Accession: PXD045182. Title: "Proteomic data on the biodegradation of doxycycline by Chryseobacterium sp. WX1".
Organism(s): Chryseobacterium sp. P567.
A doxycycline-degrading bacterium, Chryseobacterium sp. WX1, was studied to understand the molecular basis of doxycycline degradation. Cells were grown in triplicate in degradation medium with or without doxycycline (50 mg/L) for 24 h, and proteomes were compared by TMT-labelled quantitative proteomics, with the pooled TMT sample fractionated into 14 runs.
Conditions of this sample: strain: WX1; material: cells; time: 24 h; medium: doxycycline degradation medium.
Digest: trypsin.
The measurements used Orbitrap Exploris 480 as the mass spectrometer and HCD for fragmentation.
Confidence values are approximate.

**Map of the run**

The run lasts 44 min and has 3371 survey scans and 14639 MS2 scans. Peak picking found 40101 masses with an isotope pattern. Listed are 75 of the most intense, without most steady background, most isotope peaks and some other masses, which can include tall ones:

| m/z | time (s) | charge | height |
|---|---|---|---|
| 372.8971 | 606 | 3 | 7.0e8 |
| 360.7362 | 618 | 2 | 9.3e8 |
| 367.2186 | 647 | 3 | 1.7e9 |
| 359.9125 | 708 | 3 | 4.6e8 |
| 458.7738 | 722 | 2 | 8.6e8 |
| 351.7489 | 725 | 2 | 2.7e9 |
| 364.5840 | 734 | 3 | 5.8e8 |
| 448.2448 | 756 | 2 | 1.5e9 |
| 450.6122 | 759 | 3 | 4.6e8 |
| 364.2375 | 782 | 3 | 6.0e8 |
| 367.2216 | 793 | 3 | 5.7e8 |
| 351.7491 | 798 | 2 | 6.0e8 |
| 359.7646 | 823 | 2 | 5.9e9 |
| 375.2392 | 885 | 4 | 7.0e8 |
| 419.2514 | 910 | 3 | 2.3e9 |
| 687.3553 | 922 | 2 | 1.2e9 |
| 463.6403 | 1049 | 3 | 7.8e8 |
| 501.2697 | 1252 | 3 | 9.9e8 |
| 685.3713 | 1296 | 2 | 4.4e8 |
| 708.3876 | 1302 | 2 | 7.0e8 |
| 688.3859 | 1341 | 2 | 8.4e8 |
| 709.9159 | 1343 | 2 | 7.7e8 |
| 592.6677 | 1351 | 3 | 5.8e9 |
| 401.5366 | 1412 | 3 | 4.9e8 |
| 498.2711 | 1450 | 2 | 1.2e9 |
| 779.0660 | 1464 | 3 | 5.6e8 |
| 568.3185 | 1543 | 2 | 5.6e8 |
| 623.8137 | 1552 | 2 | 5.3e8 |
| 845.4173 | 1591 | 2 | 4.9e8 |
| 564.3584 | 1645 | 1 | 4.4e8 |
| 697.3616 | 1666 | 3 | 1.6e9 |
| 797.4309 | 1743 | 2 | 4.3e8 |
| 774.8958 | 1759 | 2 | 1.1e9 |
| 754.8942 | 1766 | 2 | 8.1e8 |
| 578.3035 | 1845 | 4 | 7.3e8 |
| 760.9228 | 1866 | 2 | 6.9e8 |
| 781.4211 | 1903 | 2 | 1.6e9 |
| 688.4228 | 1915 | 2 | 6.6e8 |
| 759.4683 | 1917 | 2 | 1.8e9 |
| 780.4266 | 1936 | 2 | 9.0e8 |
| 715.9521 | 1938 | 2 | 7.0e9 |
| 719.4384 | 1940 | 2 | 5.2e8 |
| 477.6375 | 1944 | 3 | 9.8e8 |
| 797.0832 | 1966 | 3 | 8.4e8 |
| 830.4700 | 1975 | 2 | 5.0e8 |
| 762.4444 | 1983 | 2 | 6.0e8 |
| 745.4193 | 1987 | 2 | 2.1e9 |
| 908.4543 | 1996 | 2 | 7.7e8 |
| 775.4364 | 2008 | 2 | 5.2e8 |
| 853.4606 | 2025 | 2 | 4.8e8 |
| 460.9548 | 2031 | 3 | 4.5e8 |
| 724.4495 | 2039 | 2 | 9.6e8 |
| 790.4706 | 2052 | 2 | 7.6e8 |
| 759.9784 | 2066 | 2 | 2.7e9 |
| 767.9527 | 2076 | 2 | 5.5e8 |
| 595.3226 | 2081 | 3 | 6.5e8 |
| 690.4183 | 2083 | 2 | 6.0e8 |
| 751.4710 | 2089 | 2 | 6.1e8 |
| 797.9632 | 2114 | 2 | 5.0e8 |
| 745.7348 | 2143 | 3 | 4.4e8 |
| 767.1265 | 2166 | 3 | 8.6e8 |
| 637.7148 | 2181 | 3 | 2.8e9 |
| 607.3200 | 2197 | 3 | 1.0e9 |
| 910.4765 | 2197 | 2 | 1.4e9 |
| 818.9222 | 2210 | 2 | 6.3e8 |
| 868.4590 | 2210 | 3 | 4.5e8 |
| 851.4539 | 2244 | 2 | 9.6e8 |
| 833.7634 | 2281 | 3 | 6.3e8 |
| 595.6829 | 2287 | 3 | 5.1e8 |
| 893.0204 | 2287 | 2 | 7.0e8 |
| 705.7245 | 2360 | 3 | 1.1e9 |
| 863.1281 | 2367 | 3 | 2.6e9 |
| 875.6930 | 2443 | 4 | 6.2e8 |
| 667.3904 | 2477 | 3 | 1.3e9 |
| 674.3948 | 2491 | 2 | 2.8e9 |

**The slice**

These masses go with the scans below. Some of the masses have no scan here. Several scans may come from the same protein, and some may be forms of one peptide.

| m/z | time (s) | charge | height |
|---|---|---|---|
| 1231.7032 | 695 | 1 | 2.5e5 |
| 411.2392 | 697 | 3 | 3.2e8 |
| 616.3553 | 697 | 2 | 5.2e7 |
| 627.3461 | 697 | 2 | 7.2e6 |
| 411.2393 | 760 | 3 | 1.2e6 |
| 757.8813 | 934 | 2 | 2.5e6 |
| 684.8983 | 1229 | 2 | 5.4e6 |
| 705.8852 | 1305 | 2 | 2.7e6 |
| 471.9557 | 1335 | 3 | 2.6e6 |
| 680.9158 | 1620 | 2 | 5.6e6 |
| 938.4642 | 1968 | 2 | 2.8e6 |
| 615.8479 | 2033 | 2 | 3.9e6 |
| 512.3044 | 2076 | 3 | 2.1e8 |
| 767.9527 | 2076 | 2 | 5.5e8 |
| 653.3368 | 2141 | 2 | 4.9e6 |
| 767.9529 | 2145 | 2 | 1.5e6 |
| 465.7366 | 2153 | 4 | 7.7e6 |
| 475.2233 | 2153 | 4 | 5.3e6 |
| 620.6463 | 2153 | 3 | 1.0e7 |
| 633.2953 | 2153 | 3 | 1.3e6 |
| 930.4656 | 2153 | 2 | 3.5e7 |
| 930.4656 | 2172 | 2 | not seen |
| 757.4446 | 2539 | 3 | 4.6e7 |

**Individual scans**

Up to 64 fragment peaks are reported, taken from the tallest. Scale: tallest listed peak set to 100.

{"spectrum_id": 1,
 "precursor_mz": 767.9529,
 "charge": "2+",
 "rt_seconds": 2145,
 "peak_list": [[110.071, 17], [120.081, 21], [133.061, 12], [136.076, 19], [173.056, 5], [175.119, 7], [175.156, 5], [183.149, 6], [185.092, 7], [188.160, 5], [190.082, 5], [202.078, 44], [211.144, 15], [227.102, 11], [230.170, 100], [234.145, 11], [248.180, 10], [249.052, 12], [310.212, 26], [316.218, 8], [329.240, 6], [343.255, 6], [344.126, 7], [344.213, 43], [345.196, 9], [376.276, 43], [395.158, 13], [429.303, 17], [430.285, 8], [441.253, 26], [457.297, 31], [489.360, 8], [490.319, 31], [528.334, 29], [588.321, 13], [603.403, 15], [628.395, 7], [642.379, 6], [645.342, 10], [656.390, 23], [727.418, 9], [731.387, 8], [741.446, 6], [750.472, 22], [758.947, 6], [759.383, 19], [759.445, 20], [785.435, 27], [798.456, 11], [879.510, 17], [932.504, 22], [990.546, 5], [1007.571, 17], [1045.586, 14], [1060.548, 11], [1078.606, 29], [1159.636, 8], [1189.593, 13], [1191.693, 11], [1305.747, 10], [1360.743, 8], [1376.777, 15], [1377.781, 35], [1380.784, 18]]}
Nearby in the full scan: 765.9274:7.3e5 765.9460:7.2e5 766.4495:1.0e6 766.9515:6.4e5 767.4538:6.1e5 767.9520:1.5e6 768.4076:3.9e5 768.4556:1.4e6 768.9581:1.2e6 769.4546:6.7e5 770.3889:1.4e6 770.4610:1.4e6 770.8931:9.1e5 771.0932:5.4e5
Leading candidate: [TMT6plex]-NIAQEFINK[TMT6plex]
Confidence: high
Lower-ranked matches: n/a
From: ATP synthase subunit delta (atpH, A0A1Z3W0T4, Chryseobacterium indologenes)
What each peak is: 120.081 [imm(F)]; 230.170 [tag ion]; 316.218 [a1]; 344.213 [b1]; 376.276 [y1]; 429.303 [a2]; 457.297 [b2]; 490.319 [y2]; 528.334 [b3]; 603.403 [y3]; 628.395 [a4]; 656.390 [b4]; 750.472 [y4]; 758.947 [parent-H2O^2]; 759.445 [parent-NH3^2]; 785.435 [b5]; 879.510 [y5]; 932.504 [b6]; 990.546 [y6-NH3]; 1007.571 [y6]; 1045.586 [b7]; 1078.606 [y7]; 1159.636 [b8]; 1191.693 [y8]

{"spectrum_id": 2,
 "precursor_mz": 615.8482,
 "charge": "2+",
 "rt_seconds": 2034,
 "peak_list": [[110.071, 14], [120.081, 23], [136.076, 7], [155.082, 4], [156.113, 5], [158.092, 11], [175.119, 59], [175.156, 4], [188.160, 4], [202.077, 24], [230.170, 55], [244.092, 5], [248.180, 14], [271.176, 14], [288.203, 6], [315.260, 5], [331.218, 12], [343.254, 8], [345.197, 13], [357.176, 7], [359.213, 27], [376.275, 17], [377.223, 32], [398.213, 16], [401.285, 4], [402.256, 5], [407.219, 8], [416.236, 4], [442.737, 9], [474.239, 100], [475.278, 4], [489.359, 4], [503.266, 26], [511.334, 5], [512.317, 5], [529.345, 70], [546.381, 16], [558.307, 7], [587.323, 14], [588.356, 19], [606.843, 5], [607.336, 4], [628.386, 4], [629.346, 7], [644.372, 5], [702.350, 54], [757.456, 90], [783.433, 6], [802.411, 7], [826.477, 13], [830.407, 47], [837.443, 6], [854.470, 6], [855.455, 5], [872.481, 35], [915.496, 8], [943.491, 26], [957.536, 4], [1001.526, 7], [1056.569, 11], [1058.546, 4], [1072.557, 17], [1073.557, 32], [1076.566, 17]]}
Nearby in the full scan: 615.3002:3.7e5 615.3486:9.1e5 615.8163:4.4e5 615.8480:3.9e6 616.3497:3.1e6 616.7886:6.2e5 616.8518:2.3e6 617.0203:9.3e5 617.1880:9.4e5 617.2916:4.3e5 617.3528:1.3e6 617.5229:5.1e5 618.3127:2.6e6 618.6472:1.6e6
Leading candidate: [TMT6plex]-EN[Deamidated]LDQILR
Confidence: high
Lower-ranked matches: n/a
From: ATP synthase subunit delta (atpH, A0A1Z3W0T4, Chryseobacterium indologenes)
What each peak is: 158.092 [y1-NH3]; 175.119 [y1]; 230.170 [tag ion]; 244.092 [int. DQ]; 271.176 [y2-NH3]; 288.203 [y2]; 331.218 [a1]; 357.176 [int. LDQ]; 359.213 [b1]; 401.285 [y3]; 474.239 [b2]; 511.334 [y4-H2O]; 512.317 [y4-NH3]; 529.345 [y4]; 587.323 [b3]; 606.843 [parent-H2O^2]; 607.336 [parent-NH3^2]; 644.372 [y5]; 702.350 [b4]; 757.456 [y6]; 802.411 [a5]; 830.407 [b5]; 854.470 [y7-H2O]; 855.455 [y7-NH3]; 872.481 [y7]; 915.496 [a6]; 943.491 [b6]; 1056.569 [b7]

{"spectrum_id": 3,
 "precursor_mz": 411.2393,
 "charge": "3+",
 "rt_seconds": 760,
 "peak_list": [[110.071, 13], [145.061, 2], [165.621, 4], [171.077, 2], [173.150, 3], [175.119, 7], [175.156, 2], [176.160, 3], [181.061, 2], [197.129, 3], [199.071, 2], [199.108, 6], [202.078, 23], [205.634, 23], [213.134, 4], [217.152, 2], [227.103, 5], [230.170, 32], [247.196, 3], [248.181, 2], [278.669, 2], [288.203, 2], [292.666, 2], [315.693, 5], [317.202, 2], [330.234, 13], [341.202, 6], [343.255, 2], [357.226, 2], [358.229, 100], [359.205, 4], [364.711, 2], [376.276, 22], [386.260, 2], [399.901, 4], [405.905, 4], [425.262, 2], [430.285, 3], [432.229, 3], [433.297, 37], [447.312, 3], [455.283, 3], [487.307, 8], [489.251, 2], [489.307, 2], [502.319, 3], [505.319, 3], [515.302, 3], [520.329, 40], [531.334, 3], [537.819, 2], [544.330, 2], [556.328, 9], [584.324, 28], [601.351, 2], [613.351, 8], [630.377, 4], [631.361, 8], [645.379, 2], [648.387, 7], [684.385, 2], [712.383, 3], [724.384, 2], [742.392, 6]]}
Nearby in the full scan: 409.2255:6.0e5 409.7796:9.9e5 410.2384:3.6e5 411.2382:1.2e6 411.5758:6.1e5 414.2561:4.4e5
Leading candidate: [TMT6plex]-QPEQSGK[TMT6plex]
Confidence: high
Lower-ranked matches: n/a
From: ATP synthase subunit c (atpE, A0A1Z3W0Z4, Chryseobacterium indologenes)
What each peak is: 145.061 [int. SG]; 199.108 [int. PE-CO]; 217.152 [y2^2]; 227.103 [int. PE]; 230.170 [tag ion]; 315.693 [y4-H2O^2]; 330.234 [a1]; 358.229 [b1]; 376.276 [y1]; 433.297 [y2]; 455.283 [b2]; 502.319 [y3-H2O]; 520.329 [y3]; 556.328 [a3]; 584.324 [b3]; 630.377 [y4-H2O]; 631.361 [y4-NH3]; 648.387 [y4]; 684.385 [a4]; 712.383 [b4]

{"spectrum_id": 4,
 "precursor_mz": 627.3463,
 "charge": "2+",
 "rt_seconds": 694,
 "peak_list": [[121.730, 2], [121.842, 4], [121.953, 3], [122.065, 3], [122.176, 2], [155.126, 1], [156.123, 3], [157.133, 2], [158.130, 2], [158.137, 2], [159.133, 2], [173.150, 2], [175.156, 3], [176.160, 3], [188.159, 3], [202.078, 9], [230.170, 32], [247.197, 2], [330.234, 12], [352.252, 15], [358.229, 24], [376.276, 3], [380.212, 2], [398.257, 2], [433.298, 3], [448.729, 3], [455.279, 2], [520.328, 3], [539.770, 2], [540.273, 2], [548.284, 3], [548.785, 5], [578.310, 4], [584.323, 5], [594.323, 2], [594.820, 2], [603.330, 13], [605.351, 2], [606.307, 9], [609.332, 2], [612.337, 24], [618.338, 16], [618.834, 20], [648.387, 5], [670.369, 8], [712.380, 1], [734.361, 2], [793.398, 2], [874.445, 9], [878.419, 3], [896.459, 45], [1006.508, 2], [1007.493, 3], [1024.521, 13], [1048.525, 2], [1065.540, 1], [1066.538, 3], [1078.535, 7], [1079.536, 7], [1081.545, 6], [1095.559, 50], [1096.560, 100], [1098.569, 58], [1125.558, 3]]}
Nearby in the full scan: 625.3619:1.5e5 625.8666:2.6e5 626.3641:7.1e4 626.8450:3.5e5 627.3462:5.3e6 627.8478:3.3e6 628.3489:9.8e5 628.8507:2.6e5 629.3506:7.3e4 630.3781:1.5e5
Against scan 3, the neutral mass is about 21.98 Da heavier. The peaks in common include that scan's b1, b2, y1, y2, y3 and y4. Moved by the same mass: that scan's b3 to 606.307, b4 to 734.361.
Leading candidate: [TMT6plex]-QPEQSGK[TMT6plex] with a sodium ion in place of a proton (+21.982 Da); the site is not settled
Confidence: fairly high
Lower-ranked matches: n/a
From: ATP synthase subunit c (atpE, A0A1Z3W0Z4, Chryseobacterium indologenes)
What each peak is: 230.170 [tag ion]; 330.234 [a1]; 358.229 [b1]; 376.276 [y1]; 433.298 [y2]; 448.729 [y6^2]; 455.279 [b2]; 520.328 [y3]; 578.310 [a3]; 606.307 [b3]; 618.338 [parent-H2O^2]; 618.834 [parent-NH3^2]; 648.387 [y4]; 734.361 [b4]; 878.419 [b6]; 896.459 [y6]

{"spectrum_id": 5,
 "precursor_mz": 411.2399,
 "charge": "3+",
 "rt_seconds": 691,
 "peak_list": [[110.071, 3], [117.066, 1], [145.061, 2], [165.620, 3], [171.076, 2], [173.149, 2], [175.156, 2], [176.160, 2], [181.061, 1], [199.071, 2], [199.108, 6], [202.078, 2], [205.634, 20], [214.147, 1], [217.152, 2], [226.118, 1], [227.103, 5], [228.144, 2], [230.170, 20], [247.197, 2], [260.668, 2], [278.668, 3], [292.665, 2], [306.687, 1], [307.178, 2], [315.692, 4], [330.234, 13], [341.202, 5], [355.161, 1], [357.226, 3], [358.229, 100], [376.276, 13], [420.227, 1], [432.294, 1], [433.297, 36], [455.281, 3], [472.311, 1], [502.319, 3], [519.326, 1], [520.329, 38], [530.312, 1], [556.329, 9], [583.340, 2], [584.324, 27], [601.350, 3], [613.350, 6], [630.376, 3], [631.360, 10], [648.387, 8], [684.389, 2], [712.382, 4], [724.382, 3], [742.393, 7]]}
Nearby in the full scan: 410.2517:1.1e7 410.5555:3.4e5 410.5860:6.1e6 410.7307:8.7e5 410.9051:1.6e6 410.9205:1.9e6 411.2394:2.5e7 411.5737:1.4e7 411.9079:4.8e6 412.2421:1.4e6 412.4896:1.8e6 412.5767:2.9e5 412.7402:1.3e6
The same precursor as scan 3. Recurring here: scan 3's b2, b3, b4, y1, y2, y2^2, y3 and y4.
Leading candidate: [TMT6plex]-QPEQSGK[TMT6plex]
Confidence: high
Lower-ranked matches: n/a
From: ATP synthase subunit c (atpE, A0A1Z3W0Z4, Chryseobacterium indologenes)
What each peak is: 117.066 [int. SG-CO]; 145.061 [int. SG]; 199.108 [int. PE-CO]; 217.152 [y2^2]; 227.103 [int. PE]; 230.170 [tag ion]; 260.668 [y3^2]; 315.692 [y4-H2O^2]; 330.234 [a1]; 355.161 [int. PEQ]; 358.229 [b1]; 376.276 [y1]; 433.297 [y2]; 455.281 [b2]; 502.319 [y3-H2O]; 520.329 [y3]; 556.329 [a3]; 584.324 [b3]; 630.376 [y4-H2O]; 631.360 [y4-NH3]; 648.387 [y4]; 684.389 [a4]; 712.382 [b4]

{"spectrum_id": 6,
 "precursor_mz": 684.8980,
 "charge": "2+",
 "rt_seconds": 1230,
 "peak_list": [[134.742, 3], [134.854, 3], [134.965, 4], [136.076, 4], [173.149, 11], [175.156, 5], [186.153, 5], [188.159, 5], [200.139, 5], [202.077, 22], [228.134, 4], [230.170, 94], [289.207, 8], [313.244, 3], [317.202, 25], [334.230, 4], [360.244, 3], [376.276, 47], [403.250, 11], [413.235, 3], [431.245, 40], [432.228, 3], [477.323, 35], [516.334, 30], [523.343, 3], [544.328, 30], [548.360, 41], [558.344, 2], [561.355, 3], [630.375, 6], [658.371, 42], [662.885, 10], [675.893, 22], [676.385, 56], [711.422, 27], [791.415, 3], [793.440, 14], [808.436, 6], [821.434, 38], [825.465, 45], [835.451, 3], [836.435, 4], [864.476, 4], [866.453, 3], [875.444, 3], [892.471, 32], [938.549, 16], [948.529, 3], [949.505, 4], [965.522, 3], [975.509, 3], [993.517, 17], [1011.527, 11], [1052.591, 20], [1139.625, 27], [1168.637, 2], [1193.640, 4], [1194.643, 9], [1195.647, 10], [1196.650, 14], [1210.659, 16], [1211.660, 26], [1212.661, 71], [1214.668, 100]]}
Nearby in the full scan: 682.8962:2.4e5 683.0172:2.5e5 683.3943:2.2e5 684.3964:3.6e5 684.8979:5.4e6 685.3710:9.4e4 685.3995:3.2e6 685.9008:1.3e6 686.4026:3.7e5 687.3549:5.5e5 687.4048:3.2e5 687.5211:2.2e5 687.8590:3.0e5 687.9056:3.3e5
Leading candidate: [TMT6plex]-SNINYATK[TMT6plex]
Confidence: high
Lower-ranked matches: n/a
From: RNA-binding protein (EU348_21585, A0A411DTJ1, Chryseobacterium indologenes)
What each peak is: 136.076 [imm(Y)]; 200.139 [int. NI-CO]; 228.134 [int. NI]; 230.170 [tag ion]; 289.207 [a1]; 317.202 [b1]; 376.276 [y1]; 403.250 [a2]; 413.235 [y5^2]; 431.245 [b2]; 477.323 [y2]; 516.334 [a3]; 544.328 [b3]; 548.360 [y3]; 630.375 [a4]; 658.371 [b4]; 675.893 [parent-H2O^2]; 676.385 [parent-NH3^2]; 711.422 [y4]; 793.440 [a5]; 808.436 [y5-NH3]; 821.434 [b5]; 825.465 [y5]; 864.476 [a6]; 875.444 [b6-NH3]; 892.471 [b6]; 938.549 [y6]; 965.522 [a7]; 975.509 [b7-H2O]; 993.517 [b7]; 1052.591 [y7]

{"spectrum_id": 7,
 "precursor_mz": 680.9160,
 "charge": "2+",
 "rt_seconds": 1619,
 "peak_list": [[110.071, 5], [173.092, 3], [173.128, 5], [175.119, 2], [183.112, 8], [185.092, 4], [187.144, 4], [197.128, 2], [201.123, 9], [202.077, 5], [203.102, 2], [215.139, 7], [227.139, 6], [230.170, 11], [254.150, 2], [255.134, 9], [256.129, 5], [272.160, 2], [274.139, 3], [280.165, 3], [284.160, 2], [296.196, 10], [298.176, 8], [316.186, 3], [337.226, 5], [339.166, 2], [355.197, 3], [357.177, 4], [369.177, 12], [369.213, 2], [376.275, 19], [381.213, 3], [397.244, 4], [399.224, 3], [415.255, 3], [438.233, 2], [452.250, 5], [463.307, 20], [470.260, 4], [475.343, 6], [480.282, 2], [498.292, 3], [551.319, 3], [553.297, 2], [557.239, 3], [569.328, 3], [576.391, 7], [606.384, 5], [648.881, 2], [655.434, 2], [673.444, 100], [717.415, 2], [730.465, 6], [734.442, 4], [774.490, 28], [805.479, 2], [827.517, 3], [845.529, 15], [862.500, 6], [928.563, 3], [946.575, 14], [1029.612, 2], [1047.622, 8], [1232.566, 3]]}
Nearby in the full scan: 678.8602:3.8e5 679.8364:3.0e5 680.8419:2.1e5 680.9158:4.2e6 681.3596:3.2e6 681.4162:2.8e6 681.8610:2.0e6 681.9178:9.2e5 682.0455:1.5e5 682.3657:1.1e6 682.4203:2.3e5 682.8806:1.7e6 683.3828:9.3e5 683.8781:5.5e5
Leading candidate: VTLTTATPLSK[TMT6plex]
Confidence: high
Lower-ranked matches: n/a
From: ATP synthase subunit delta (atpH, A0A1Z3W0T4, Chryseobacterium indologenes)
What each peak is: 173.092 [int. TA]; 173.128 [a2]; 183.112 [b2-H2O]; 185.092 [int. TT-H2O]; 187.144 [int. TL-CO]; 197.128 [int. TL-H2O]; 201.123 [b2]; 203.102 [int. TT]; 215.139 [int. TL]; 230.170 [tag ion]; 256.129 [int. TTA-H2O]; 274.139 [int. TTA]; 280.165 [int. PLS-H2O]; 296.196 [b3-H2O]; 298.176 [int. PLS]; 316.186 [int. TLT]; 376.275 [y1]; 397.244 [b4-H2O]; 399.224 [int. TPLS]; 415.255 [b4]; 463.307 [y2]; 498.292 [b5-H2O]; 569.328 [b6-H2O]; 576.391 [y3]; 655.434 [y4-H2O]; 673.444 [y4]; 774.490 [y5]; 827.517 [y6-H2O]; 845.529 [y6]; 928.563 [y7-H2O]; 946.575 [y7]; 1029.612 [y8-H2O]; 1047.622 [y8]

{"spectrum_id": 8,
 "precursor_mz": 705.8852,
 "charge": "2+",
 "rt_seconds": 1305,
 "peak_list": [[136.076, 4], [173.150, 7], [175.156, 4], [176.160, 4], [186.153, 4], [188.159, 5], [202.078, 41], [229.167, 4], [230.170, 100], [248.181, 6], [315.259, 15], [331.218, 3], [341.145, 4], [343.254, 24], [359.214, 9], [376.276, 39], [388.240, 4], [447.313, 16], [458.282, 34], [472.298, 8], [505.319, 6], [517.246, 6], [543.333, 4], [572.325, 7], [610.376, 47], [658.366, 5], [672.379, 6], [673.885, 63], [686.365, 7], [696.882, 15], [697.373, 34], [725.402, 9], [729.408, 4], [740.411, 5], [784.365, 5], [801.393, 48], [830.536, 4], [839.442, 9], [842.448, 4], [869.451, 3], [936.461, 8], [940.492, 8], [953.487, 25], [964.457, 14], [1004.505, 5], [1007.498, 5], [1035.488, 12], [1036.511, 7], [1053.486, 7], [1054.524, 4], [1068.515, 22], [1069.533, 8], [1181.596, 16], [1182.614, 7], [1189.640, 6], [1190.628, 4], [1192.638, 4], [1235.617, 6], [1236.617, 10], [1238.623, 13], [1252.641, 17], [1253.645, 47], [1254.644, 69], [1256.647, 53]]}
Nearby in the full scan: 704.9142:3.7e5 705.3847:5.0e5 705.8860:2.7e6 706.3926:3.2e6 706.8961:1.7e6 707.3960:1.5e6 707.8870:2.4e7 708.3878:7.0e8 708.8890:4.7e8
Leading candidate: [TMT6plex]-LDNNDYAK[TMT6plex]
Confidence: high
Lower-ranked matches: n/a
From: DUF4595 domain-containing protein (EU348_03610, A0A411DIX2, Chryseobacterium indologenes)
What each peak is: 136.076 [imm(Y)]; 230.170 [tag ion]; 315.259 [a1]; 343.254 [b1]; 376.276 [y1]; 447.313 [y2]; 458.282 [b2]; 572.325 [b3]; 610.376 [y3]; 686.365 [b4]; 696.882 [parent-H2O^2]; 697.373 [parent-NH3^2]; 725.402 [y4]; 784.365 [b5-NH3]; 801.393 [b5]; 839.442 [y5]; 936.461 [y6-NH3]; 953.487 [y6]; 964.457 [b6]; 1007.498 [a7]; 1035.488 [b7]; 1068.515 [y7]

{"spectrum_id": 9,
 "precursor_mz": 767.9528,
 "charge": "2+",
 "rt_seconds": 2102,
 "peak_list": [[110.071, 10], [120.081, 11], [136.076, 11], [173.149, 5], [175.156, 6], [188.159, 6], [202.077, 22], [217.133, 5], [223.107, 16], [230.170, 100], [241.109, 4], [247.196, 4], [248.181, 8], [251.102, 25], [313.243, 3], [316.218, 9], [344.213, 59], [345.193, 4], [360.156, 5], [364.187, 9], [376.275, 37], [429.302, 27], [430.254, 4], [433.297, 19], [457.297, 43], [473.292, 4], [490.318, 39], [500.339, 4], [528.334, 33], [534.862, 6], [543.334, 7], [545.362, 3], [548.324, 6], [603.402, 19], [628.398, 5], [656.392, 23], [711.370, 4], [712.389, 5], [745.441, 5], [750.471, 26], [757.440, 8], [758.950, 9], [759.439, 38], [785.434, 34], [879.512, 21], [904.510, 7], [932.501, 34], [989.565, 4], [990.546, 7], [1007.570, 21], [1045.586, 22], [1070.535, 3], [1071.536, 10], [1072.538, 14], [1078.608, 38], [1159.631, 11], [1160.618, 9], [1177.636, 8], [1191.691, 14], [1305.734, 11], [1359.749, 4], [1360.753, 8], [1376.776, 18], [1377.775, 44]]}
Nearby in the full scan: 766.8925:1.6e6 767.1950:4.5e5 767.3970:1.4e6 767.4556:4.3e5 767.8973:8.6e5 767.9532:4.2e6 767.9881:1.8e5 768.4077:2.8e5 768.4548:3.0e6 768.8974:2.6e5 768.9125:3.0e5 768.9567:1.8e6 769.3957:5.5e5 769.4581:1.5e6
Same precursor as scan 1. The peaks in common include that scan's y1, y2, y3, y4, y5, y6, y7 and y8.
Leading candidate: [TMT6plex]-NIAQEFINK[TMT6plex]
Confidence: high
Lower-ranked matches: n/a
From: ATP synthase subunit delta (atpH, A0A1Z3W0T4, Chryseobacterium indologenes)
What each peak is: 120.081 [imm(F)]; 230.170 [tag ion]; 316.218 [a1]; 344.213 [b1]; 376.275 [y1]; 429.302 [a2]; 457.297 [b2]; 473.292 [y2-NH3]; 490.318 [y2]; 500.339 [a3]; 528.334 [b3]; 603.402 [y3]; 628.398 [a4]; 656.392 [b4]; 750.471 [y4]; 757.440 [a5]; 758.950 [parent-H2O^2]; 759.439 [parent-NH3^2]; 785.434 [b5]; 879.512 [y5]; 904.510 [a6]; 932.501 [b6]; 989.565 [y6-H2O]; 990.546 [y6-NH3]; 1007.570 [y6]; 1045.586 [b7]; 1078.608 [y7]; 1159.631 [b8]; 1191.691 [y8]

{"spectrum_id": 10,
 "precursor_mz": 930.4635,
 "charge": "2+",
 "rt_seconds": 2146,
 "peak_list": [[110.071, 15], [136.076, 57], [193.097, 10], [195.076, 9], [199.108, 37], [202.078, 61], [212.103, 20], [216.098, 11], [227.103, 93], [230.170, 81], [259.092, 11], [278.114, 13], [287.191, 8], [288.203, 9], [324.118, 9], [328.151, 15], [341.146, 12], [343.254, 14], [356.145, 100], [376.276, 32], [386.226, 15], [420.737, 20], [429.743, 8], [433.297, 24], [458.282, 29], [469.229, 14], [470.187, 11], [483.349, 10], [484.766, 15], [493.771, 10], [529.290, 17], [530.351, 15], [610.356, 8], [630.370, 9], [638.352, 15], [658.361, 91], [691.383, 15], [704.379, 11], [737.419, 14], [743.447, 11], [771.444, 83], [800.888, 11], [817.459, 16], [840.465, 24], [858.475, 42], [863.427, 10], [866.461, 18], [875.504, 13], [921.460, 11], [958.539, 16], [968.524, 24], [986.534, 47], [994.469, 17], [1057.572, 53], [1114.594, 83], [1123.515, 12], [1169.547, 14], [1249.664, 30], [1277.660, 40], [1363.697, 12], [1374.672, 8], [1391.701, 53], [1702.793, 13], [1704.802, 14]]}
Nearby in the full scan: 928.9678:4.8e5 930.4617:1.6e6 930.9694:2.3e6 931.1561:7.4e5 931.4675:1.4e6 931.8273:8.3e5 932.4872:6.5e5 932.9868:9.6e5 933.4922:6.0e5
Leading candidate: [TMT6plex]-GFGFVEMGDEEGK[TMT6plex]
Confidence: fairly high
Lower-ranked matches: n/a
From: RNA-binding protein (EU348_21585, A0A411DTJ1, Chryseobacterium indologenes)
What each peak is: 230.170 [tag ion]; 287.191 [b1]; 376.276 [y1]; 433.297 [y2]; 610.356 [a4]; 638.352 [b4]; 691.383 [y4]; 737.419 [b5]; 863.427 [y6]; 866.461 [b6]; 921.460 [parent-H2O^2]; 994.469 [y7]; 1123.515 [y8]; 1169.547 [b9]

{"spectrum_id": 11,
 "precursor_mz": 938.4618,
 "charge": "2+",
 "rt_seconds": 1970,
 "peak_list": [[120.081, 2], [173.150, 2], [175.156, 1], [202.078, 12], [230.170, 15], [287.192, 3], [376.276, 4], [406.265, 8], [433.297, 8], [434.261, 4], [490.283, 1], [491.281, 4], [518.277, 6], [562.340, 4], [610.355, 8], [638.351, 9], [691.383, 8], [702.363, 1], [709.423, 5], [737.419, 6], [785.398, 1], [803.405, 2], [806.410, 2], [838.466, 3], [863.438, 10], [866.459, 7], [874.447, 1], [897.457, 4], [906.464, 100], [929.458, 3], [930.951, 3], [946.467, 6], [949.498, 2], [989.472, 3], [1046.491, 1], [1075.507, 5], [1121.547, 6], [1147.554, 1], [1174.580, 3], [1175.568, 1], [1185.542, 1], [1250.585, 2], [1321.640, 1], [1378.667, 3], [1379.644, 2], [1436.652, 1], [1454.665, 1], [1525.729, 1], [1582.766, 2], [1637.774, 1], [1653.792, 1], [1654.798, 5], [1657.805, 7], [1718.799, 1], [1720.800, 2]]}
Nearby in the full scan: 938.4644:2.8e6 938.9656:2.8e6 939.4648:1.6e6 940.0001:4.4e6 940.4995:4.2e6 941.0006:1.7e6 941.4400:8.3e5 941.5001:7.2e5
Relative to scan 10, the neutral mass is about 16.00 Da heavier. Shared peaks include scan 10's b1, b4, b5, b6, y1, y2, y4 and y6. Moved by the same mass: that scan's b9 to 1185.542.
Leading candidate: [TMT6plex]-GFGFVEM[Oxidation]GDEEGK[TMT6plex]
Confidence: high
Lower-ranked matches: n/a
From: RNA-binding protein (EU348_21585, A0A411DTJ1, Chryseobacterium indologenes)
What each peak is: 120.081 [imm(F)]; 230.170 [tag ion]; 287.192 [b1]; 376.276 [y1]; 406.265 [a2]; 433.297 [y2]; 434.261 [b2]; 491.281 [b3]; 562.340 [y3]; 610.355 [a4]; 638.351 [b4]; 691.383 [y4]; 709.423 [a5]; 737.419 [b5]; 806.410 [y5]; 838.466 [a6]; 863.438 [y6]; 866.459 [b6]; 906.464 [parent-CH4SO^2]; 929.458 [parent-H2O^2]; 946.467 [y7-CH4SO]; 949.498 [b7-CH4SO]; 1075.507 [y8-CH4SO]; 1121.547 [b9-CH4SO]; 1174.580 [y9-CH4SO]; 1185.542 [b9]; 1250.585 [b10-CH4SO]; 1321.640 [y10-CH4SO]; 1378.667 [y11-CH4SO]; 1436.652 [b12-CH4SO]; 1525.729 [y12-CH4SO]

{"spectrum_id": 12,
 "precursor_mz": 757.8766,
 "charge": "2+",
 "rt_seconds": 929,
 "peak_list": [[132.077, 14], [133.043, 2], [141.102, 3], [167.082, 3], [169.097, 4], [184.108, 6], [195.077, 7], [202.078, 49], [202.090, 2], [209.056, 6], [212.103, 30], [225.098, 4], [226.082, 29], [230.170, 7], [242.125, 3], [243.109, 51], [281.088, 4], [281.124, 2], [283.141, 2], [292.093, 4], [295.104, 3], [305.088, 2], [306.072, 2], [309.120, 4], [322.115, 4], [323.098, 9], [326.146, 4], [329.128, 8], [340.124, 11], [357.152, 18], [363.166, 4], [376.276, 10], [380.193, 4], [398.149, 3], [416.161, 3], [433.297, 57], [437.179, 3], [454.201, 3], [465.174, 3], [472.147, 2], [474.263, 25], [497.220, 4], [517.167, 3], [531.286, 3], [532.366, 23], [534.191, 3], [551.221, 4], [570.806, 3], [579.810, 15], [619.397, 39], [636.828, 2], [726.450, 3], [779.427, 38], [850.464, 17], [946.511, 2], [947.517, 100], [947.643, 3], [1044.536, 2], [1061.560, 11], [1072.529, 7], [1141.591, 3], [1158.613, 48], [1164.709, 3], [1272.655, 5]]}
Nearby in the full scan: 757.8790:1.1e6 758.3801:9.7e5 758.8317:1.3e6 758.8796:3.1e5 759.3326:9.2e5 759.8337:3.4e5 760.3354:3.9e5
Leading candidate: NQNPNPAC[Carbamidomethyl]SVGK[TMT6plex]
Confidence: fairly high
Lower-ranked matches: n/a
From: Rrf2 family transcriptional regulator (EG352_19490, A0A1Z3W894, Chryseobacterium indologenes)
What each peak is: 133.043 [imm(C(cam))]; 141.102 [int. PA-CO]; 169.097 [int. PA]; 184.108 [int. NP-CO]; 212.103 [int. NP]; 225.098 [b2-H2O]; 226.082 [b2-NH3]; 230.170 [tag ion]; 243.109 [b2]; 283.141 [int. NPA]; 326.146 [int. NPN]; 329.128 [int. PAC[Carbamidomethyl]]; 340.124 [b3-NH3]; 357.152 [b3]; 376.276 [y1]; 380.193 [int. PNPA]; 416.161 [int. PAC[Carbamidomethyl]S]; 433.297 [y2]; 437.179 [b4-NH3]; 454.201 [b4]; 474.263 [y7^2]; 531.286 [y8^2]; 532.366 [y3]; 551.221 [b5-NH3]; 570.806 [y9-H2O^2]; 579.810 [y9^2]; 619.397 [y4]; 636.828 [y10^2]; 779.427 [y5]; 850.464 [y6]; 947.517 [y7]; 1044.536 [y8-NH3]; 1061.560 [y8]; 1141.591 [y9-NH3]; 1158.613 [y9]; 1272.655 [y10]

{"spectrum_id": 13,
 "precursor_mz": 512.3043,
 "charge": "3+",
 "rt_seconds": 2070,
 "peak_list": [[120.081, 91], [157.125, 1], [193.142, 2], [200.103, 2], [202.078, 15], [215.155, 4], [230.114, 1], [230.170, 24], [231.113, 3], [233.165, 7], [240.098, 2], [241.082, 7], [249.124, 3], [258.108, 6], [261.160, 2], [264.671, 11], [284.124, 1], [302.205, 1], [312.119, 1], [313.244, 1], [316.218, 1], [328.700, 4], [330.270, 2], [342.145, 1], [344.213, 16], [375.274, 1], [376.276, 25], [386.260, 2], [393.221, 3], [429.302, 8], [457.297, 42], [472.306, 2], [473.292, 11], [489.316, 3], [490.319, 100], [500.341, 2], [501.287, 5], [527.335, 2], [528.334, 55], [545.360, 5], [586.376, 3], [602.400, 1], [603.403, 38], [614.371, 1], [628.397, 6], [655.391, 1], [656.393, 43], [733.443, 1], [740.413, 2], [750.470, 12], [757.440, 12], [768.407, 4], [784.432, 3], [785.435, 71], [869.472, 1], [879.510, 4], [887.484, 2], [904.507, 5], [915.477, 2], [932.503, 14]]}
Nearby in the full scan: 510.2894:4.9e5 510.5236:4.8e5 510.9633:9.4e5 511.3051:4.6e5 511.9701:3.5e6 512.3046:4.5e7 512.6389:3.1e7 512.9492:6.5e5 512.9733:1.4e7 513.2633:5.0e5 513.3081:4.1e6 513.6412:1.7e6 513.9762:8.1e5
The same neutral mass as scan 9, at another charge. The peaks in common include scan 9's b4, b5, b6, y1, y2, y3, y4 and y5.
Leading candidate: [TMT6plex]-NIAQEFINK[TMT6plex]
Confidence: high
Lower-ranked matches: n/a
From: ATP synthase subunit delta (atpH, A0A1Z3W0T4, Chryseobacterium indologenes)
What each peak is: 120.081 [imm(F)]; 200.103 [int. AQ]; 230.114 [int. QE-CO]; 230.170 [tag ion]; 233.165 [int. FI-CO]; 240.098 [int. QE-H2O]; 258.108 [int. QE]; 261.160 [int. FI]; 302.205 [y3^2]; 316.218 [a1]; 344.213 [b1]; 376.276 [y1]; 429.302 [a2]; 457.297 [b2]; 472.306 [y2-H2O]; 473.292 [y2-NH3]; 490.319 [y2]; 500.341 [a3]; 528.334 [b3]; 586.376 [y3-NH3]; 603.403 [y3]; 628.397 [a4]; 656.393 [b4]; 733.443 [y4-NH3]; 750.470 [y4]; 757.440 [a5]; 768.407 [b5-NH3]; 785.435 [b5]; 879.510 [y5]; 904.507 [a6]; 915.477 [b6-NH3]; 932.503 [b6]

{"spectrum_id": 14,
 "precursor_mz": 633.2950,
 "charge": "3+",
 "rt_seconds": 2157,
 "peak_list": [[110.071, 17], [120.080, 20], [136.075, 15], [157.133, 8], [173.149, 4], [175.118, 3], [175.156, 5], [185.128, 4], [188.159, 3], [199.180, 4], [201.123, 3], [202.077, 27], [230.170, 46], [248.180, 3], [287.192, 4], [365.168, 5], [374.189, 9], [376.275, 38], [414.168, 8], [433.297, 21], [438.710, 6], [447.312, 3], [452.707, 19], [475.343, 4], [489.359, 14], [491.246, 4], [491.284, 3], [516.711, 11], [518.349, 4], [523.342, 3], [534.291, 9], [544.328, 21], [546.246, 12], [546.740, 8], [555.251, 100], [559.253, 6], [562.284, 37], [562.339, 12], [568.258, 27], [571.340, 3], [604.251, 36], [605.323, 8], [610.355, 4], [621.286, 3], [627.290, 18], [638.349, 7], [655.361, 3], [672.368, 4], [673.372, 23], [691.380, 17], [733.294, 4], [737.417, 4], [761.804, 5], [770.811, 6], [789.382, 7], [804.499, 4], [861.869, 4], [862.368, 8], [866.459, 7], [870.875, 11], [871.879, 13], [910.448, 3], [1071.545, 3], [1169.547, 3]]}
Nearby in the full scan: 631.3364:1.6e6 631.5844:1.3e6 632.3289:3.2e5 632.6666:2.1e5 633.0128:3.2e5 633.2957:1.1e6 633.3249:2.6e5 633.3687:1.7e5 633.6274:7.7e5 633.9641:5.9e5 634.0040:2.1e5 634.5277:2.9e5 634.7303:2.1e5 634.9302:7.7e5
Relative to scan 10, the neutral mass is about 37.95 Da heavier. Shared peaks include scan 10's b1, b4, b5, b6, y1, y2 and y4.
Leading candidate: [TMT6plex]-GFGFVEMGDEEGK[TMT6plex] with a calcium ion in place of two protons (+37.947 Da); the site is not settled
Confidence: fairly high
Lower-ranked matches: n/a
From: RNA-binding protein (EU348_21585, A0A411DTJ1, Chryseobacterium indologenes)
What each peak is: 120.080 [imm(F)]; 230.170 [tag ion]; 287.192 [b1]; 376.275 [y1]; 414.168 [y5-NH3^2]; 433.297 [y2]; 491.284 [b3]; 516.711 [y7^2]; 544.328 [y3-H2O]; 562.339 [y3]; 610.355 [a4]; 627.290 [parent-H2O^3]; 638.349 [b4]; 673.372 [y4-H2O]; 691.380 [y4]; 737.417 [b5]; 866.459 [b6]

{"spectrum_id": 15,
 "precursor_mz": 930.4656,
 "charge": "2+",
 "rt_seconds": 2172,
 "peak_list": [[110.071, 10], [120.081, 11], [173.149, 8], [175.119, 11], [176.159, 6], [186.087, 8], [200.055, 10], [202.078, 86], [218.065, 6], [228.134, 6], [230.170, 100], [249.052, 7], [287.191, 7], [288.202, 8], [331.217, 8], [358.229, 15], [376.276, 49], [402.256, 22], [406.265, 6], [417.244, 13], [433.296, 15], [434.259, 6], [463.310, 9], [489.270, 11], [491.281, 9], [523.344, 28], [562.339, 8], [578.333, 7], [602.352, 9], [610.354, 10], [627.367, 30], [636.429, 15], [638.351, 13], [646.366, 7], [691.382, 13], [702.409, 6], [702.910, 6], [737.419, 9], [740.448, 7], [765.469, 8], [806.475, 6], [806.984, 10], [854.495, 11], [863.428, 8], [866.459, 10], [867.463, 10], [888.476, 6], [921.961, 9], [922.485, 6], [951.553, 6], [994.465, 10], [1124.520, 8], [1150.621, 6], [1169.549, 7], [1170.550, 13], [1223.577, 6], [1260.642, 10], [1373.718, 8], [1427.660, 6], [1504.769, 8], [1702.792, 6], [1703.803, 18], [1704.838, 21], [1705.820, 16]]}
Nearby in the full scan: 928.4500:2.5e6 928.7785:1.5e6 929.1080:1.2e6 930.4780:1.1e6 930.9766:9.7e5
The same precursor as scan 10 and at about the same time. Recurring here: scan 10's b5, b6, b9, y1, y2, y4, y6 and y7.
Leading candidate: [TMT6plex]-GFGFVEMGDEEGK[TMT6plex]
Confidence: high
Lower-ranked matches: n/a
From: RNA-binding protein (EU348_21585, A0A411DTJ1, Chryseobacterium indologenes)
What each peak is: 120.081 [imm(F)]; 230.170 [tag ion]; 287.191 [b1]; 376.276 [y1]; 406.265 [a2]; 433.296 [y2]; 434.259 [b2]; 491.281 [b3]; 562.339 [y3]; 610.354 [a4]; 638.351 [b4]; 691.382 [y4]; 737.419 [b5]; 863.428 [y6]; 866.459 [b6]; 867.463 [b6 isotope]; 994.465 [y7]; 1169.549 [b9]

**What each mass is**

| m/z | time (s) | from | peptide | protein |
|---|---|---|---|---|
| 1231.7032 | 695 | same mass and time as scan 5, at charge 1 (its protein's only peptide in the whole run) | [TMT6plex]-QPEQSGK[TMT6plex] | atpE (rests on one peptide) |
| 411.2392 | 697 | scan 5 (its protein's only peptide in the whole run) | [TMT6plex]-QPEQSGK[TMT6plex] | atpE (rests on one peptide) |
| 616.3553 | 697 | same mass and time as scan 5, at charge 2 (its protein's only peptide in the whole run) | [TMT6plex]-QPEQSGK[TMT6plex] | atpE (rests on one peptide) |
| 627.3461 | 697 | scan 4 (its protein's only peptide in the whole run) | [TMT6plex]-QPEQSGK[TMT6plex], carrying a sodium ion in place of a proton (+21.982 Da) at an undetermined site | atpE (rests on one peptide) |
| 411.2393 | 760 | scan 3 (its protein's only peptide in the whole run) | [TMT6plex]-QPEQSGK[TMT6plex] | atpE (rests on one peptide) |
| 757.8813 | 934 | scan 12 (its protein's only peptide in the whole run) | NQNPNPAC[Carbamidomethyl]SVGK[TMT6plex] | Rrf2 family transcriptional regulator (A0A1Z3W894) (rests on one peptide) |
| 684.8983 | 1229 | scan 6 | [TMT6plex]-SNINYATK[TMT6plex] | RNA-binding protein (A0A411DTJ1) |
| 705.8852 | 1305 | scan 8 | [TMT6plex]-LDNNDYAK[TMT6plex] | DUF4595 domain-containing protein (A0A411DIX2) |
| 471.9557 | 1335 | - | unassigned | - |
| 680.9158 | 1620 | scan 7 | VTLTTATPLSK[TMT6plex] | atpH |
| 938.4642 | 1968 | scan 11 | [TMT6plex]-GFGFVEM[Oxidation]GDEEGK[TMT6plex] | RNA-binding protein (A0A411DTJ1) |
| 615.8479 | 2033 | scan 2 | [TMT6plex]-EN[Deamidated]LDQILR | atpH |
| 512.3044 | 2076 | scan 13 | [TMT6plex]-NIAQEFINK[TMT6plex] | atpH |
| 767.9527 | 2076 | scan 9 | [TMT6plex]-NIAQEFINK[TMT6plex] | atpH |
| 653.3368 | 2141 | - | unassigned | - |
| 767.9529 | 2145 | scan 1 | [TMT6plex]-NIAQEFINK[TMT6plex] | atpH |
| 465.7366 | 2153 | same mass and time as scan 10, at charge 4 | [TMT6plex]-GFGFVEMGDEEGK[TMT6plex] | RNA-binding protein (A0A411DTJ1) |
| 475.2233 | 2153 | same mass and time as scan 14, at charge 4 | [TMT6plex]-GFGFVEMGDEEGK[TMT6plex] + a calcium ion in place of two protons (+37.947 Da) (site open) | RNA-binding protein (A0A411DTJ1) |
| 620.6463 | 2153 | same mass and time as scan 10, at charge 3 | [TMT6plex]-GFGFVEMGDEEGK[TMT6plex] | RNA-binding protein (A0A411DTJ1) |
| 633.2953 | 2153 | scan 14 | [TMT6plex]-GFGFVEMGDEEGK[TMT6plex], carrying a calcium ion in place of two protons (+37.947 Da) at an undetermined site | RNA-binding protein (A0A411DTJ1) |
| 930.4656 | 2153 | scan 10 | [TMT6plex]-GFGFVEMGDEEGK[TMT6plex] | RNA-binding protein (A0A411DTJ1) |
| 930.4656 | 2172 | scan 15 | [TMT6plex]-GFGFVEMGDEEGK[TMT6plex] | RNA-binding protein (A0A411DTJ1) |
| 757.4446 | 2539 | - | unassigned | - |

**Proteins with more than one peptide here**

- Scans 1, 2, 7, 9 and 13: 3 peptides of ATP synthase subunit delta (atpH, A0A1Z3W0T4, Chryseobacterium indologenes). These scans cover residues 91-99 and 109-127 of its 179 residues.
- Scans 6, 10, 11, 14 and 15: 2 peptides of RNA-binding protein (EU348_21585, A0A411DTJ1, Chryseobacterium indologenes). These scans cover residues 6-13 and 43-55 of its 116 residues.